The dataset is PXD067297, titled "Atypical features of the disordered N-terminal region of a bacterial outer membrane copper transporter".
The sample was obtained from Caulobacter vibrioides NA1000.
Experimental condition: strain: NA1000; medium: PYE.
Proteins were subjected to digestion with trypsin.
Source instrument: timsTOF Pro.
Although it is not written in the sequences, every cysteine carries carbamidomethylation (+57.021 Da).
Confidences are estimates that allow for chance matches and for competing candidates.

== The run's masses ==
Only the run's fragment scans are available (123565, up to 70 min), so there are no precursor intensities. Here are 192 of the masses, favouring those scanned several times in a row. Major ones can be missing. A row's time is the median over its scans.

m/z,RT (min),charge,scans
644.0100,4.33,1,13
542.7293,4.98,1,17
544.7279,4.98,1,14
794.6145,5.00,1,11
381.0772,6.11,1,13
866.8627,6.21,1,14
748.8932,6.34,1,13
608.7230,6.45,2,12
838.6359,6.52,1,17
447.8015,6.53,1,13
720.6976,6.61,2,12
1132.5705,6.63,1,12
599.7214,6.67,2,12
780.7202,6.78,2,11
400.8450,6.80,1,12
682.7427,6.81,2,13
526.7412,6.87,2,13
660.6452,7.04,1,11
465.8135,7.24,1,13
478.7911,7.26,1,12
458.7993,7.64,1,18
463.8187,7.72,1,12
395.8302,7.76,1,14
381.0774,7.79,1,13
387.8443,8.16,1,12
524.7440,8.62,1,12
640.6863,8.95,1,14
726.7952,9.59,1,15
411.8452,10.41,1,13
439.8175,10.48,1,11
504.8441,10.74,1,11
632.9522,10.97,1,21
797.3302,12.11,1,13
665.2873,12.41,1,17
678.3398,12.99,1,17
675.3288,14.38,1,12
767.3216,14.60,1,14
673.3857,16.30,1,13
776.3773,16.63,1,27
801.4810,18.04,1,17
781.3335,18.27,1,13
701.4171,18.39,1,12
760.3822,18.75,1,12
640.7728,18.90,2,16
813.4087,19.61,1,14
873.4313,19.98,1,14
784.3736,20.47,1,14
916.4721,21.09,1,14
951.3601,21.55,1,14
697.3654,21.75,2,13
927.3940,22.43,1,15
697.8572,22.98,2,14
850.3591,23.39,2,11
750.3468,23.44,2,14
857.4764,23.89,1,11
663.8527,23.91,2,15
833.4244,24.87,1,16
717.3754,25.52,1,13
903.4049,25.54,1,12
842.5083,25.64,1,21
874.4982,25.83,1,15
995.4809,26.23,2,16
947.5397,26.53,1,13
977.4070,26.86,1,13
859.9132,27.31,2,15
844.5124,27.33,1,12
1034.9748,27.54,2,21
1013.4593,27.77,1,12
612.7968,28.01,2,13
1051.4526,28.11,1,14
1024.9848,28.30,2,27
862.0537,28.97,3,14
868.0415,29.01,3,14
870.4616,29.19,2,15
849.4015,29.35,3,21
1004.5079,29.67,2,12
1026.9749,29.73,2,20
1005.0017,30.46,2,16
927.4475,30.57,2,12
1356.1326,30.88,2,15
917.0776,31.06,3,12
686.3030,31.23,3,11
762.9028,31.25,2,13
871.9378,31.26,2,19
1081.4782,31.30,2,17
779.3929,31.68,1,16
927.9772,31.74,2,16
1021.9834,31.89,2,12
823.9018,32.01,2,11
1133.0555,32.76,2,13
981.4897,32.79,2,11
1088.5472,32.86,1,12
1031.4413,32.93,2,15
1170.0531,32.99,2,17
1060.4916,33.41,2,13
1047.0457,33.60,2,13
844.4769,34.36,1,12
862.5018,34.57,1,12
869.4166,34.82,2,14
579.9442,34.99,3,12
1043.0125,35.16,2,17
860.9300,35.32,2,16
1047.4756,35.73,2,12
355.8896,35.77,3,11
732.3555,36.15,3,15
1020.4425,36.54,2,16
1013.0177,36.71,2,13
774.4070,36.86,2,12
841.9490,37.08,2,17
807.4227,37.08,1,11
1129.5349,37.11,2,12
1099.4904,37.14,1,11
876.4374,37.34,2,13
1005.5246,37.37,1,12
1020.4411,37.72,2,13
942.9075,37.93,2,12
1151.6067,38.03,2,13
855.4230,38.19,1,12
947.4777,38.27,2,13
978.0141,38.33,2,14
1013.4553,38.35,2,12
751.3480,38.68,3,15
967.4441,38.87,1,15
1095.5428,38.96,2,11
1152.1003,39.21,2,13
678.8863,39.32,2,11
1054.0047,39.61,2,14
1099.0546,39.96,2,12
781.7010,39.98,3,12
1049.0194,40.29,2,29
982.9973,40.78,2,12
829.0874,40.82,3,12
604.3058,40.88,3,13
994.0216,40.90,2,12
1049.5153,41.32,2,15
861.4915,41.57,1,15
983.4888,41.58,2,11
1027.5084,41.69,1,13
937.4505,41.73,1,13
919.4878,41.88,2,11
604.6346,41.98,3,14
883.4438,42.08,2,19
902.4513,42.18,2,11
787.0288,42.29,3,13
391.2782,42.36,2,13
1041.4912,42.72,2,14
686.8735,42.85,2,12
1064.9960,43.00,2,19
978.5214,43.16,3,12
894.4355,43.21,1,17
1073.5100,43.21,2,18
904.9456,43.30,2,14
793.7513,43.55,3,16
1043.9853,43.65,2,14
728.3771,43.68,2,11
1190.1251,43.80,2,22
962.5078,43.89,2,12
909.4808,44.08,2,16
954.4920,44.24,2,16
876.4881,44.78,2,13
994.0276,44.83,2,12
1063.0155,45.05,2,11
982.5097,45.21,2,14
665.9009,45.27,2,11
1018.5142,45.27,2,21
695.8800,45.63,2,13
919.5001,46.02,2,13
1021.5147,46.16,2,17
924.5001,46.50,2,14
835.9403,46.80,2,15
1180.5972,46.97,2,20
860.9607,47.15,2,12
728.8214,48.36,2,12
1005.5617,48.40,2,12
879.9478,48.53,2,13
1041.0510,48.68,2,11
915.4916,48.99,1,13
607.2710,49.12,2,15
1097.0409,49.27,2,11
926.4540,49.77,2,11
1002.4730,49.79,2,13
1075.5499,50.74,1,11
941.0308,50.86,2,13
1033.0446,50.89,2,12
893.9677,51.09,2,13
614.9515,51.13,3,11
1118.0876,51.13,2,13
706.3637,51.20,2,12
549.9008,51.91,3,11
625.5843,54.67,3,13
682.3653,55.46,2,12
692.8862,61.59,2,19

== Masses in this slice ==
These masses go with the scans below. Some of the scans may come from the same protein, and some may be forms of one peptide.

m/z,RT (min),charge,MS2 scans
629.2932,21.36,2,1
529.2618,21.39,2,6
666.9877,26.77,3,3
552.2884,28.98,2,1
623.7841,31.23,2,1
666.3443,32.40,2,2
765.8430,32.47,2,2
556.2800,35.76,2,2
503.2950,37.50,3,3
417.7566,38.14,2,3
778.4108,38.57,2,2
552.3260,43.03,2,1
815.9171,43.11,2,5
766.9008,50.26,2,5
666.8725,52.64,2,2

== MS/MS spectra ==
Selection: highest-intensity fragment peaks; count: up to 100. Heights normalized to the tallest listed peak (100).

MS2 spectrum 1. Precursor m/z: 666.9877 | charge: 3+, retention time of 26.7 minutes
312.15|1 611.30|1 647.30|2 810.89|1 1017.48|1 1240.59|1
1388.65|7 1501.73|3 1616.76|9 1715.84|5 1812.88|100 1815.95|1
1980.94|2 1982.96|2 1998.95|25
Peptide: DAPVDLPHHAGELDVERE
Reliability: probable, 90%
Protein: Probable glycine dehydrogenase (decarboxylating) subunit 1 (gcvPA, B8H4V4)
Fragment assignments: 647.30: y(5) | 1017.48: y(9) | 1388.65: y(12) | 1501.73: y(13) | 1616.76: y(14) | 1715.84: y(15) | 1812.88: y(16) | 611.30: b(6) | 1998.95: precursor

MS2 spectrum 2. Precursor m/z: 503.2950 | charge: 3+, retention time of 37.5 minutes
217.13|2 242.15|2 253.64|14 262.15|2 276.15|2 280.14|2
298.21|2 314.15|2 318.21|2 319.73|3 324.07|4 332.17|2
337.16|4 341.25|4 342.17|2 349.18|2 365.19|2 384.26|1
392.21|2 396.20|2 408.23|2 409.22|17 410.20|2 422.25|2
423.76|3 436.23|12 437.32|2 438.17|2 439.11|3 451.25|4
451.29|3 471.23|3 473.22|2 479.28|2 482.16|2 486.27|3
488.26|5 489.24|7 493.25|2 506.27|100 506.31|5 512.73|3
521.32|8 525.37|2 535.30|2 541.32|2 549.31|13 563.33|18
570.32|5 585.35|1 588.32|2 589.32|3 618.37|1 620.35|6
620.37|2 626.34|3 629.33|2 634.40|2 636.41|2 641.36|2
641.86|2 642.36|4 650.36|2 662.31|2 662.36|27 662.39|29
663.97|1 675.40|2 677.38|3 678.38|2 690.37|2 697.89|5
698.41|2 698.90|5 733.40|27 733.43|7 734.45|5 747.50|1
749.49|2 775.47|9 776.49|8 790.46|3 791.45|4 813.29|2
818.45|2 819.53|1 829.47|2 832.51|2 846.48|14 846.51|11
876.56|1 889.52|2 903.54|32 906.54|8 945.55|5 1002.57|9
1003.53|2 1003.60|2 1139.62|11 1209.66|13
Peptide: ILAAHGVIAGVPFSR
Reliability: confident, 99%
Protein: Probable glycine dehydrogenase (decarboxylating) subunit 1 (gcvPA, B8H4V4)
Fragment assignments: 262.15: y(2) | 409.22: y(3) | 506.27: y(4) | 253.64: y(4)++ | 662.36: y(6) | 733.40: y(7) | 846.48: y(8) | 945.55: y(9) | 1002.57: y(10) | 1139.62: y(11) | 570.32: y(11)++ | 641.36: y(13)++ | 697.89: y(14)++ | 298.21: b(3) | 506.31: b(5) | 563.33: b(6) | 662.39: b(7) | 775.47: b(8) | 846.51: b(9) | 423.76: b(9)++ | 903.54: b(10) | 488.26: y(4)-H2O | 489.24: y(4)-NH3 | 634.40: a(7) | 337.16: internal-AAHG | 365.19: internal-AHGV | 641.86: y(13)++ M+1 | 642.36: y(13)++ M+2

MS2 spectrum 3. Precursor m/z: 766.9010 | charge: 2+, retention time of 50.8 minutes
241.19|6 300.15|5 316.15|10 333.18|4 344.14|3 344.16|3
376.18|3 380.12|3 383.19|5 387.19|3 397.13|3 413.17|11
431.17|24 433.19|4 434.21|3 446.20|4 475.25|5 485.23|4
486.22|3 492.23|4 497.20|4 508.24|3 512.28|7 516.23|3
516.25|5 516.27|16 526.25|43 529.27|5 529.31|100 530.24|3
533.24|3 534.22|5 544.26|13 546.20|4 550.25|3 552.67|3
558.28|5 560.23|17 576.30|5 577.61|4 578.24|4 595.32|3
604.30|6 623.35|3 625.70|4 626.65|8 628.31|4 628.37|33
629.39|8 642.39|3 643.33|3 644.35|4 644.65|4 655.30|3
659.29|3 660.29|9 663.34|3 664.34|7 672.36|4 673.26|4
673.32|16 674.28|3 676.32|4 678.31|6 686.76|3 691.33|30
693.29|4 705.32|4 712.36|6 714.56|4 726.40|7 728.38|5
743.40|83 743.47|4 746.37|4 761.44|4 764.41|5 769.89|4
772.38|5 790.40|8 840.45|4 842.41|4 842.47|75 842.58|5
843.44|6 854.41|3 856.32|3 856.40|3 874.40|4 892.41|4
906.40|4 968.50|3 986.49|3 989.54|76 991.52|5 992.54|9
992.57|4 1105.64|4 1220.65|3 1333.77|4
Peptide: SIDDLFVDVPVSAR
Reliability: confident, 99%
Protein: Probable glycine dehydrogenase (decarboxylating) subunit 1 (gcvPA, B8H4V4)
Fragment assignments: 333.18: y(3) | 529.31: y(5) | 628.37: y(6) | 743.40: y(7) | 842.47: y(8) | 989.54: y(9) | 316.15: b(3) | 431.17: b(4) | 544.26: b(5) | 691.33: b(6) | 790.40: b(7) | 512.28: y(5)-NH3 | 413.17: b(4)-H2O | 526.25: b(5)-H2O | 673.32: b(6)-H2O | 772.38: b(7)-H2O | 986.49: b(9)-H2O | 516.27: a(5) | 475.25: internal-DLFV

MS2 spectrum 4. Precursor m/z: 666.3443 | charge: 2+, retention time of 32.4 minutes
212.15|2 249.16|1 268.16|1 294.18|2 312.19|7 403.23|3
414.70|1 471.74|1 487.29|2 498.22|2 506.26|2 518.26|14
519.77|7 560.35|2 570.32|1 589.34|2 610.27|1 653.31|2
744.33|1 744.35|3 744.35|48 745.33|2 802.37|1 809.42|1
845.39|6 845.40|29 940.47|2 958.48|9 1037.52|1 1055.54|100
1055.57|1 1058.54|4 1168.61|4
Peptide: YLPLTPEDRVE
Reliability: confident, 99%
Protein: Probable glycine dehydrogenase (decarboxylating) subunit 1 (gcvPA, B8H4V4)
Fragment assignments: 403.23: y(3) | 518.26: y(4) | 744.35: y(6) | 845.40: y(7) | 958.48: y(8) | 1055.54: y(9) | 1168.61: y(10) | 487.29: b(4) | 940.47: y(8)-H2O | 1037.52: y(9)-H2O | 249.16: a(2) | 653.31: internal-PLTPED

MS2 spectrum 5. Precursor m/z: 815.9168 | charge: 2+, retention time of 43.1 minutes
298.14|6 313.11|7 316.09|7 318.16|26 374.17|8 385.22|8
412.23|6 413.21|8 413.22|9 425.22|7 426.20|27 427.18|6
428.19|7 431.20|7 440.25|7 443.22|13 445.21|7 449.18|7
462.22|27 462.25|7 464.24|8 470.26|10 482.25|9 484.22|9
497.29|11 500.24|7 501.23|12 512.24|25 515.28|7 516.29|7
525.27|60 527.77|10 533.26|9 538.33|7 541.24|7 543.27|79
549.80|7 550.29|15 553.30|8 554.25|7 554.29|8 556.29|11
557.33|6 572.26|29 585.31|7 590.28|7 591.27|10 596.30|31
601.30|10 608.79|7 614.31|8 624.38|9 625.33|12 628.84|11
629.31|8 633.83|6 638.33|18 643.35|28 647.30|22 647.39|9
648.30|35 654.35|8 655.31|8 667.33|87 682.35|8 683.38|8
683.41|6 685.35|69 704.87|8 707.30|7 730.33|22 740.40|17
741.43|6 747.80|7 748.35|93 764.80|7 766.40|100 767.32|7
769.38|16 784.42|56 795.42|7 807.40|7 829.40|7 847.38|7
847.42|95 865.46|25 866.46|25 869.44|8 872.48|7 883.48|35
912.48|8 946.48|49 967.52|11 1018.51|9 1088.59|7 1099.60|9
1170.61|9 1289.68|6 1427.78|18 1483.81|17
Peptide: LDNTVAAVVTGGASGLGE
Reliability: confident, 99%
Protein: 3-hydroxyacyl CoA dehydrogenase (CCNA_00123, A0A0H3C4J0)
Fragment assignments: 318.16: y(3) | 462.22: y(5) | 533.26: y(6) | 590.28: y(7) | 647.30: y(8) | 748.35: y(9) | 847.42: y(10) | 946.48: y(11) | 543.27: b(5) | 614.31: b(6) | 685.35: b(7) | 784.42: b(8) | 883.48: b(9) | 572.26: y(7)-H2O | 730.33: y(9)-H2O | 829.40: y(10)-H2O | 426.20: b(4)-H2O | 427.18: b(4)-NH3 | 525.27: b(5)-H2O | 596.30: b(6)-H2O | 667.33: b(7)-H2O | 766.40: b(8)-H2O | 865.46: b(9)-H2O | 866.46: b(9)-NH3 | 967.52: b(10)-NH3 | 807.40: precursor-NH3++

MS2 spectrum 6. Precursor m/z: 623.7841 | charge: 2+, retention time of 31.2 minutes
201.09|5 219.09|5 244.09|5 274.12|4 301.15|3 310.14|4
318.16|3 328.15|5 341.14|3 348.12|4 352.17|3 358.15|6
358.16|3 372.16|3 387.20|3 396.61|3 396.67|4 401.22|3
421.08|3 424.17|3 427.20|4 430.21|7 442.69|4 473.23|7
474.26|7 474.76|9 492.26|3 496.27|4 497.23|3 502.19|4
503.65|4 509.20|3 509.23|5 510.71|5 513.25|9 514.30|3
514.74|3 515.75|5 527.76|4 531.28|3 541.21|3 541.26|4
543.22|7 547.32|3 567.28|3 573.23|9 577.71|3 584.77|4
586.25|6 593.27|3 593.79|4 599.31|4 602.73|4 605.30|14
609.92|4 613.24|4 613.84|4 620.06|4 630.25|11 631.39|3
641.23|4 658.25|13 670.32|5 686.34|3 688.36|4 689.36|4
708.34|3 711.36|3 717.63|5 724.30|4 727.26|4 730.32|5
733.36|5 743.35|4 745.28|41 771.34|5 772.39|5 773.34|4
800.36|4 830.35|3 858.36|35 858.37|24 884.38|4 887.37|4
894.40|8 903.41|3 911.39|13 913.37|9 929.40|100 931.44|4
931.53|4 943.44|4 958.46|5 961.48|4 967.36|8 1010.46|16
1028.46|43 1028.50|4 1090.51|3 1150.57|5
Peptide: SPGEMGADIAVAE
Reliability: confident, 99%
Protein: Probable glycine dehydrogenase (decarboxylating) subunit 1 (gcvPA, B8H4V4)
Fragment assignments: 318.16: y(3) | 502.19: b(5) | 630.25: b(7) | 745.28: b(8) | 858.37: b(9) | 929.40: b(10) | 1028.46: b(11) | 201.09: y(2)-H2O | 541.21: b(6)-H2O | 727.26: b(8)-H2O | 911.39: b(10)-H2O | 1010.46: b(11)-H2O | 543.22: internal-PGEMGA

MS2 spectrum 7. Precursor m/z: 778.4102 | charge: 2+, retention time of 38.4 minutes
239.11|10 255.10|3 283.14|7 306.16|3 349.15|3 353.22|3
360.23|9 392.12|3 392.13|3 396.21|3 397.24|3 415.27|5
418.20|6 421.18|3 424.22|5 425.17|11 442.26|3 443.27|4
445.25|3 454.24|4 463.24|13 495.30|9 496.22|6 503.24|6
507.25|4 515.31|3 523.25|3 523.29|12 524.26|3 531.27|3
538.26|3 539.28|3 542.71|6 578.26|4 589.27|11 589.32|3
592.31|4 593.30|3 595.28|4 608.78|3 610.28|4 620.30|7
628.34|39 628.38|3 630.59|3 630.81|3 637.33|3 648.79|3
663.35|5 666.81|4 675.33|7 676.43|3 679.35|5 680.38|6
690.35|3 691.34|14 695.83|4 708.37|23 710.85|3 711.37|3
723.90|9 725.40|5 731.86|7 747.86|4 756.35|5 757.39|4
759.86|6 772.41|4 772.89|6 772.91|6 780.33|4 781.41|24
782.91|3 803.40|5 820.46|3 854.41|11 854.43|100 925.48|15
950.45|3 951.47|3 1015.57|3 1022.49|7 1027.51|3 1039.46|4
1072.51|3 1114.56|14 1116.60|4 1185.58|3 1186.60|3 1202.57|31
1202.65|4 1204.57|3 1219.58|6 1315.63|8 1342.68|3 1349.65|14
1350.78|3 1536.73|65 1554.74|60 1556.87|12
Peptide: ITGVAPDVTIPADMR
Reliability: possible, 45%
Lower-ranked matches: another sequence or form, possible, 55%
Protein: Metallo-dependent hydrolase (CCNA_03225, A0A0H3CCS1), if the peptide is right
Fragment assignments: 306.16: y(2) | 421.18: y(3) | 589.27: y(5) | 803.40: y(7) | 1114.56: y(10) | 1185.58: y(11) | 593.30: y(11)++ | 353.22: b(4)-H2O

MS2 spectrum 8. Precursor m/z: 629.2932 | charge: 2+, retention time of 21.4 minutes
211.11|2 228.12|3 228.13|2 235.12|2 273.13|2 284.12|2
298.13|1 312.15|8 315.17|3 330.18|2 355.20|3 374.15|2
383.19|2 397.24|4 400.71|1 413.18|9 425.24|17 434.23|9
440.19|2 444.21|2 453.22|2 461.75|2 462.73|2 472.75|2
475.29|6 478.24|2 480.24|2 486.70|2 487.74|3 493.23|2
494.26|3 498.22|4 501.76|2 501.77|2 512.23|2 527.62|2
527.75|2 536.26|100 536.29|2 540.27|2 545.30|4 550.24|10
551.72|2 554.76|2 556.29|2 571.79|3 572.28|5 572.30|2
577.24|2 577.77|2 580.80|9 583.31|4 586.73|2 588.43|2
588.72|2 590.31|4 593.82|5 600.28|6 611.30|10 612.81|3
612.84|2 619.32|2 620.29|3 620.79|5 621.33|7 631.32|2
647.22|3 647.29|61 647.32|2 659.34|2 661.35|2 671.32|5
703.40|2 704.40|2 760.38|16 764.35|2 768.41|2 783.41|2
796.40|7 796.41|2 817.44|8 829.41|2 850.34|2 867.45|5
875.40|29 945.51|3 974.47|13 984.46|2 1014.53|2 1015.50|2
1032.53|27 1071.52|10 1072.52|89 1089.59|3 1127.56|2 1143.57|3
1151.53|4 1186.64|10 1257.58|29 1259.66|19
Relative to scan 1, this peptide measures about 741.37 Da lighter. Shared peaks include that scan's b(6). Shifted by that mass: scan 1's y(12) to 647.29 (y(6) here), y(13) to 760.38 (y(7) here), y(14) to 875.40 (y(8) here), y(15) to 974.47 (y(9) here), y(16) to 1071.52 (y(10) here).
Peptide: DAPVDLPHHAGE
Reliability: confident, 99%
Protein: Probable glycine dehydrogenase (decarboxylating) subunit 1 (gcvPA, B8H4V4)
Fragment assignments: 413.18: y(4) | 550.24: y(5) | 647.29: y(6) | 760.38: y(7) | 875.40: y(8) | 974.47: y(9) | 487.74: y(9)++ | 1071.52: y(10) | 536.26: y(10)++ | 284.12: b(3) | 383.19: b(4) | 498.22: b(5) | 611.30: b(6) | 355.20: a(4) | 583.31: a(6) | 620.29: precursor-H2O++ | 1257.58: precursor | 235.12: internal-PH | 425.24: internal-PVDL | 620.79: precursor-H2O++ M+1

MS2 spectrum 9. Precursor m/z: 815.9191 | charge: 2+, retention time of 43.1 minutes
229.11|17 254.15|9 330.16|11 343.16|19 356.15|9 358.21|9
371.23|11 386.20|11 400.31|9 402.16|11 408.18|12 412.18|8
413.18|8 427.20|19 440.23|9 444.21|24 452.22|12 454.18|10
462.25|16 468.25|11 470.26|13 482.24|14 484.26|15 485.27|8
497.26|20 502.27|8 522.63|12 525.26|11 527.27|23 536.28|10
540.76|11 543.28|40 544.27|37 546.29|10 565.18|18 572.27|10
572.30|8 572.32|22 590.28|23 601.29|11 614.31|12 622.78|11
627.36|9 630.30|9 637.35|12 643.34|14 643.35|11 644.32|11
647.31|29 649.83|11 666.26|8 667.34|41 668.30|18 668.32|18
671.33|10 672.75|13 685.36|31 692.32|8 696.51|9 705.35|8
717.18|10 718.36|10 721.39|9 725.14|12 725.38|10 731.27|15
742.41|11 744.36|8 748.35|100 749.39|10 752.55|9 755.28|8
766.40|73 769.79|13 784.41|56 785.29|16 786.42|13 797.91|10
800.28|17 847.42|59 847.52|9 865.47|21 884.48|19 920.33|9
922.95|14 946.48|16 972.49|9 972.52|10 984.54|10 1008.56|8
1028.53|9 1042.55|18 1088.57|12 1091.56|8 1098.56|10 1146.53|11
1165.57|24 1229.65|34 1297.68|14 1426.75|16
The same precursor as scan 5 and at about the same time. Shared peaks include scan 5's b(6), b(7), b(8), y(7), y(8), y(9), y(10) and y(11).
Peptide: LDNTVAAVVTGGASGLGE
Reliability: confident, 99%
Protein: 3-hydroxyacyl CoA dehydrogenase (CCNA_00123, A0A0H3C4J0)
Fragment assignments: 590.28: y(7) | 647.31: y(8) | 748.35: y(9) | 847.42: y(10) | 946.48: y(11) | 1088.57: y(13) | 343.16: b(3) | 444.21: b(4) | 543.28: b(5) | 614.31: b(6) | 685.36: b(7) | 784.41: b(8) | 984.54: b(10) | 1098.56: b(12) | 1426.75: b(16) | 572.27: y(7)-H2O | 525.26: b(5)-H2O | 667.34: b(7)-H2O | 668.32: b(7)-NH3 | 766.40: b(8)-H2O | 865.47: b(9)-H2O

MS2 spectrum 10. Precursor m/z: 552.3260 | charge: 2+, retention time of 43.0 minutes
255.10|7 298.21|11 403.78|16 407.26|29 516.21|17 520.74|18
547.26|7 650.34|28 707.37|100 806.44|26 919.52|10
Peptide: ALLVGGADFIK
Reliability: confident, 99%
Protein: Metallo-dependent hydrolase (CCNA_03225, A0A0H3CCS1)
Fragment assignments: 407.26: y(3) | 650.34: y(6) | 707.37: y(7) | 806.44: y(8) | 919.52: y(9) | 298.21: b(3)

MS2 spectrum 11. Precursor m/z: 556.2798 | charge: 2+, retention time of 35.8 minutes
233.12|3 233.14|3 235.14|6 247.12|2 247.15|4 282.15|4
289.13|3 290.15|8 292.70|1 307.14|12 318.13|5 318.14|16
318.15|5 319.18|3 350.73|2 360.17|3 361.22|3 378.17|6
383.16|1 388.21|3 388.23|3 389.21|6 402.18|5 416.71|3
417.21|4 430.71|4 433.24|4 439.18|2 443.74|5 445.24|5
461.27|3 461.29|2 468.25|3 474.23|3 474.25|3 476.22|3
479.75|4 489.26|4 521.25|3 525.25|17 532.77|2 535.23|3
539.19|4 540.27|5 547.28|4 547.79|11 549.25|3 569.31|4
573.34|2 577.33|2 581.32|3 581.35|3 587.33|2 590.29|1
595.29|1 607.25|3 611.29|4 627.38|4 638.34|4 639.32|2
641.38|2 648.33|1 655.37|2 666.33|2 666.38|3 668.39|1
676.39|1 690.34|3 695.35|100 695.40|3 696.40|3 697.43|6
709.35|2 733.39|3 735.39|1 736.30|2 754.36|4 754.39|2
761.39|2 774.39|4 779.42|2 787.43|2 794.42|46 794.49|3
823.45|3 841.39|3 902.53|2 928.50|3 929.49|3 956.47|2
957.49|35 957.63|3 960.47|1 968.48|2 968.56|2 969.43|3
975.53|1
Peptide: GPYVGLFACK
Reliability: confident, 99%
Protein: Probable glycine dehydrogenase (decarboxylating) subunit 1 (gcvPA, B8H4V4)
Fragment assignments: 307.14: y(2) | 378.17: y(3) | 525.25: y(4) | 638.34: y(5) | 695.35: y(6) | 794.42: y(7) | 957.49: y(8) | 318.14: b(3) | 417.21: b(4) | 474.23: b(5) | 587.33: b(6) | 289.13: y(2)-H2O | 360.17: y(3)-H2O | 569.31: b(6)-H2O | 290.15: a(3) | 547.28: precursor-H2O++ | 433.24: internal-YVGL

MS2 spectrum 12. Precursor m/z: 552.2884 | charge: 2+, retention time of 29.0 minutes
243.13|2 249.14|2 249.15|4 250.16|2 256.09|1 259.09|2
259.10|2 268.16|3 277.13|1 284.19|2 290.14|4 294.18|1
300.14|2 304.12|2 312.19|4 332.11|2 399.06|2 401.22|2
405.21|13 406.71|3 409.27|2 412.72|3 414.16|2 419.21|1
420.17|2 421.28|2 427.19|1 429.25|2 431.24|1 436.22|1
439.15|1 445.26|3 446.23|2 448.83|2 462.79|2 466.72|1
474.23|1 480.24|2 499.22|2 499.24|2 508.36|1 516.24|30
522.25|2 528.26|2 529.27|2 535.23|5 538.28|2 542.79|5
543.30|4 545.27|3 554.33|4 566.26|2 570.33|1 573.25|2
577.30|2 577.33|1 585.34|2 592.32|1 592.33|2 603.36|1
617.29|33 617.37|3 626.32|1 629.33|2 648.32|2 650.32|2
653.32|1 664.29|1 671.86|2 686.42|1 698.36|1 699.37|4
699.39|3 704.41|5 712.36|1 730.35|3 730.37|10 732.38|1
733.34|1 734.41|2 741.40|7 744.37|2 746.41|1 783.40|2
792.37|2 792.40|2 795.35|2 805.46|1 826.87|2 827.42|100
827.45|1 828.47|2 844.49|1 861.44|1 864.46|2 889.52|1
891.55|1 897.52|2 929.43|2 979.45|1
Relative to scan 4, the neutral mass is about 228.11 Da lighter. Moved by the same mass: that scan's y(4) to 290.14 (y(2) here), y(6) to 516.24 (y(4) here), y(7) to 617.29 (y(5) here), y(8) to 730.37 (y(6) here), y(9) to 827.42 (y(7) here).
Peptide: YLPLTPEDR
Reliability: confident, 98%
Protein: Probable glycine dehydrogenase (decarboxylating) subunit 1 (gcvPA, B8H4V4)
Fragment assignments: 290.14: y(2) | 516.24: y(4) | 617.29: y(5) | 730.37: y(6) | 827.42: y(7) | 499.22: y(4)-NH3 | 300.14: y(5)-H2O++ | 712.36: y(6)-H2O | 405.21: y(7)-H2O++ | 570.33: b(5)-H2O | 653.32: internal-PLTPED

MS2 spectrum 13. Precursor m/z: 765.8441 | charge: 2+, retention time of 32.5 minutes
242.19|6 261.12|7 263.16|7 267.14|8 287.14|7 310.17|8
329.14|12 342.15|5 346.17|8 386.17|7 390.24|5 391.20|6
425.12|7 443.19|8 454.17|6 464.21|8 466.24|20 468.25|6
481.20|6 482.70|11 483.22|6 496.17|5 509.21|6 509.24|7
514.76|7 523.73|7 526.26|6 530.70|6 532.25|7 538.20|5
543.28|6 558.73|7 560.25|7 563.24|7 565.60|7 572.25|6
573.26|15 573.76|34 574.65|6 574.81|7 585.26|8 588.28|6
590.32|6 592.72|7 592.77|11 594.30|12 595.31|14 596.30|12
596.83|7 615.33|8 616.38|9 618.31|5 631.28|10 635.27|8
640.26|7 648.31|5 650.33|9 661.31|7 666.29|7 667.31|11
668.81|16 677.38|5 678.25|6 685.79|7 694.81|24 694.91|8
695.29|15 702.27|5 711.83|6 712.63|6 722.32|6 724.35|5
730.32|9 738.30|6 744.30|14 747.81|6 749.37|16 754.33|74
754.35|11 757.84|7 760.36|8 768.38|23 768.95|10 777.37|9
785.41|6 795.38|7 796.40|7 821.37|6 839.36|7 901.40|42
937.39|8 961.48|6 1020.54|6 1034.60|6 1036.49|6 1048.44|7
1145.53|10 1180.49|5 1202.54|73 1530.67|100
Peptide: AAGEGPFFCGAGAYR
Reliability: confident, 99%
Protein: Probable glycine dehydrogenase (decarboxylating) subunit 1 (gcvPA, B8H4V4)
Fragment assignments: 466.24: y(4) | 594.30: y(6) | 754.33: y(7) | 901.40: y(8) | 1145.53: y(10) | 573.26: y(10)++ | 1202.54: y(11) | 666.29: y(12)++ | 694.81: y(13)++ | 730.32: y(14)++ | 329.14: b(4) | 386.17: b(5) | 483.22: b(6) | 777.37: b(8) | 937.39: b(9) | 685.79: y(13)-H2O++ | 1530.67: precursor

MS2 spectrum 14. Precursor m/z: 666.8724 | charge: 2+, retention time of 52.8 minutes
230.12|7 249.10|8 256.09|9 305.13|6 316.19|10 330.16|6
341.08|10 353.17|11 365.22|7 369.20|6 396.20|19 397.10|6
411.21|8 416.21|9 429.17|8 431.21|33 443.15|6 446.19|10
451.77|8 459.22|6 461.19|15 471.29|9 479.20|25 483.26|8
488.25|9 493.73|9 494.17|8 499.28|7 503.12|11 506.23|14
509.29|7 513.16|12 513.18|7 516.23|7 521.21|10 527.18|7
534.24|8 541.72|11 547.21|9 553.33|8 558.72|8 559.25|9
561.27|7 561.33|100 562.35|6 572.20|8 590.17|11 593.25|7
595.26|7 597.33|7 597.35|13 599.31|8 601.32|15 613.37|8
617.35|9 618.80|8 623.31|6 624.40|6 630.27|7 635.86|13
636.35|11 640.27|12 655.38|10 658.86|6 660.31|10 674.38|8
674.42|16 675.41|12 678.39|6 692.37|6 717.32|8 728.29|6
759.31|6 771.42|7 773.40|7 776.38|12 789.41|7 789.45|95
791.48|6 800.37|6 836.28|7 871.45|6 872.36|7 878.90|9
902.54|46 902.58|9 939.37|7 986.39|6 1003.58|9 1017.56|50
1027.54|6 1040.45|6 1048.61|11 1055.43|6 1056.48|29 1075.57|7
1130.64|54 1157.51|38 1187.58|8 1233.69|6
Peptide: TTLDIDIPVFAK
Reliability: confident, 99%
Protein: Probable glycine dehydrogenase (decarboxylating) subunit 1 (gcvPA, B8H4V4)
Fragment assignments: 365.22: y(3) | 561.33: y(5) | 674.42: y(6) | 789.45: y(7) | 902.54: y(8) | 451.77: y(8)++ | 1017.56: y(9) | 509.29: y(9)++ | 1130.64: y(10) | 316.19: b(3) | 431.21: b(4) | 330.16: internal-TLD

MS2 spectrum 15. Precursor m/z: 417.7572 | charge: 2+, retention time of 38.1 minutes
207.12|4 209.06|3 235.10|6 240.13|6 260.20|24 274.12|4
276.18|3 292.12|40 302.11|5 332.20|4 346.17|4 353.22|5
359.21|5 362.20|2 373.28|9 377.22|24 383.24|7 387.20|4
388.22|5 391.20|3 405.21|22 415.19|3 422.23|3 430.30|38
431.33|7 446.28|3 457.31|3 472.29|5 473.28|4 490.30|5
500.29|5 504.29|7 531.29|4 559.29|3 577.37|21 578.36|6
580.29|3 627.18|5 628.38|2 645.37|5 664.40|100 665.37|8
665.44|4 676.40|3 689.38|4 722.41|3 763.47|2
Peptide: AVSFGLLK
Reliability: confident, 99%
Protein: Probable glycine dehydrogenase (decarboxylating) subunit 1 (gcvPA, B8H4V4)
Fragment assignments: 260.20: y(2) | 373.28: y(3) | 430.30: y(4) | 577.37: y(5) | 664.40: y(6) | 763.47: y(7) | 405.21: b(4) | 240.13: b(3)-H2O | 387.20: b(4)-H2O | 377.22: a(4)

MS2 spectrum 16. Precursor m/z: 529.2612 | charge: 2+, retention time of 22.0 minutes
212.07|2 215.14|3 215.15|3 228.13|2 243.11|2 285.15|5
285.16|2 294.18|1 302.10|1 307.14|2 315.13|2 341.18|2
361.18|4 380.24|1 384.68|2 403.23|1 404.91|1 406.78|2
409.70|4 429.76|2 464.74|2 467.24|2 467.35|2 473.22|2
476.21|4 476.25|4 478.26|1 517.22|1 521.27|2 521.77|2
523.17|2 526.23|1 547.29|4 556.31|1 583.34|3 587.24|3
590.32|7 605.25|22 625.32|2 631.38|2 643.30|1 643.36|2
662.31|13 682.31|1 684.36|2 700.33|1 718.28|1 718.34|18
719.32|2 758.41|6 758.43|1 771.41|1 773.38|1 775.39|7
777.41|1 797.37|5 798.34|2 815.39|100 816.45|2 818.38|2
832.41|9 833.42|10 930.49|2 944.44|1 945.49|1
Peptide: LEPLEDGER
Reliability: confident, 99%
Protein: 3-hydroxyacyl CoA dehydrogenase (CCNA_00123, A0A0H3C4J0)
Fragment assignments: 361.18: y(3) | 476.21: y(4) | 605.25: y(5) | 718.34: y(6) | 815.39: y(7) | 944.44: y(8) | 587.24: y(5)-H2O | 700.33: y(6)-H2O | 797.37: y(7)-H2O | 215.14: a(2) | 302.10: internal-EDG

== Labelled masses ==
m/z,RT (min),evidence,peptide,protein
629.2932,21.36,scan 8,DAPVDLPHHAGE,gcvPA
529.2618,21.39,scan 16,LEPLEDGER,3-hydroxyacyl CoA dehydrogenase (A0A0H3C4J0)
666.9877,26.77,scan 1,DAPVDLPHHAGELDVERE,gcvPA
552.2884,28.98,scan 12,YLPLTPEDR,gcvPA
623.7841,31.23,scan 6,SPGEMGADIAVAE,gcvPA
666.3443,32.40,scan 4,YLPLTPEDRVE,gcvPA
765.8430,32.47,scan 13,AAGEGPFFCGAGAYR,gcvPA
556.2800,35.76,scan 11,GPYVGLFACK,gcvPA
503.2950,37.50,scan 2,ILAAHGVIAGVPFSR,gcvPA
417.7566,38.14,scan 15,AVSFGLLK,gcvPA
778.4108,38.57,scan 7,ITGVAPDVTIPADMR (only a guess),"Metallo-dependent hydrolase (A0A0H3CCS1), if the peptide is right"
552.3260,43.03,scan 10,ALLVGGADFIK,Metallo-dependent hydrolase (A0A0H3CCS1)
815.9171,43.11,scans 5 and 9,LDNTVAAVVTGGASGLGE,3-hydroxyacyl CoA dehydrogenase (A0A0H3C4J0)
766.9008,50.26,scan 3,SIDDLFVDVPVSAR,gcvPA
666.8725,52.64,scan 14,TTLDIDIPVFAK,gcvPA

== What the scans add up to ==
- Scans 1, 2, 3, 4, 6, 8, 11, 12, 13, 14 and 15: 11 peptides of Probable glycine dehydrogenase (decarboxylating) subunit 1 (gcvPA, B8H4V4). These scans cover residues 3-13, 22-35, 37-54, 64-78, 240-260, 272-281, 397-411 and 429-440 of its 448 residues.
- Scans 5, 9 and 16: 2 peptides of 3-hydroxyacyl CoA dehydrogenase (CCNA_00123, A0A0H3C4J0). These scans cover residues 3-20 and 137-145 of its 260 residues.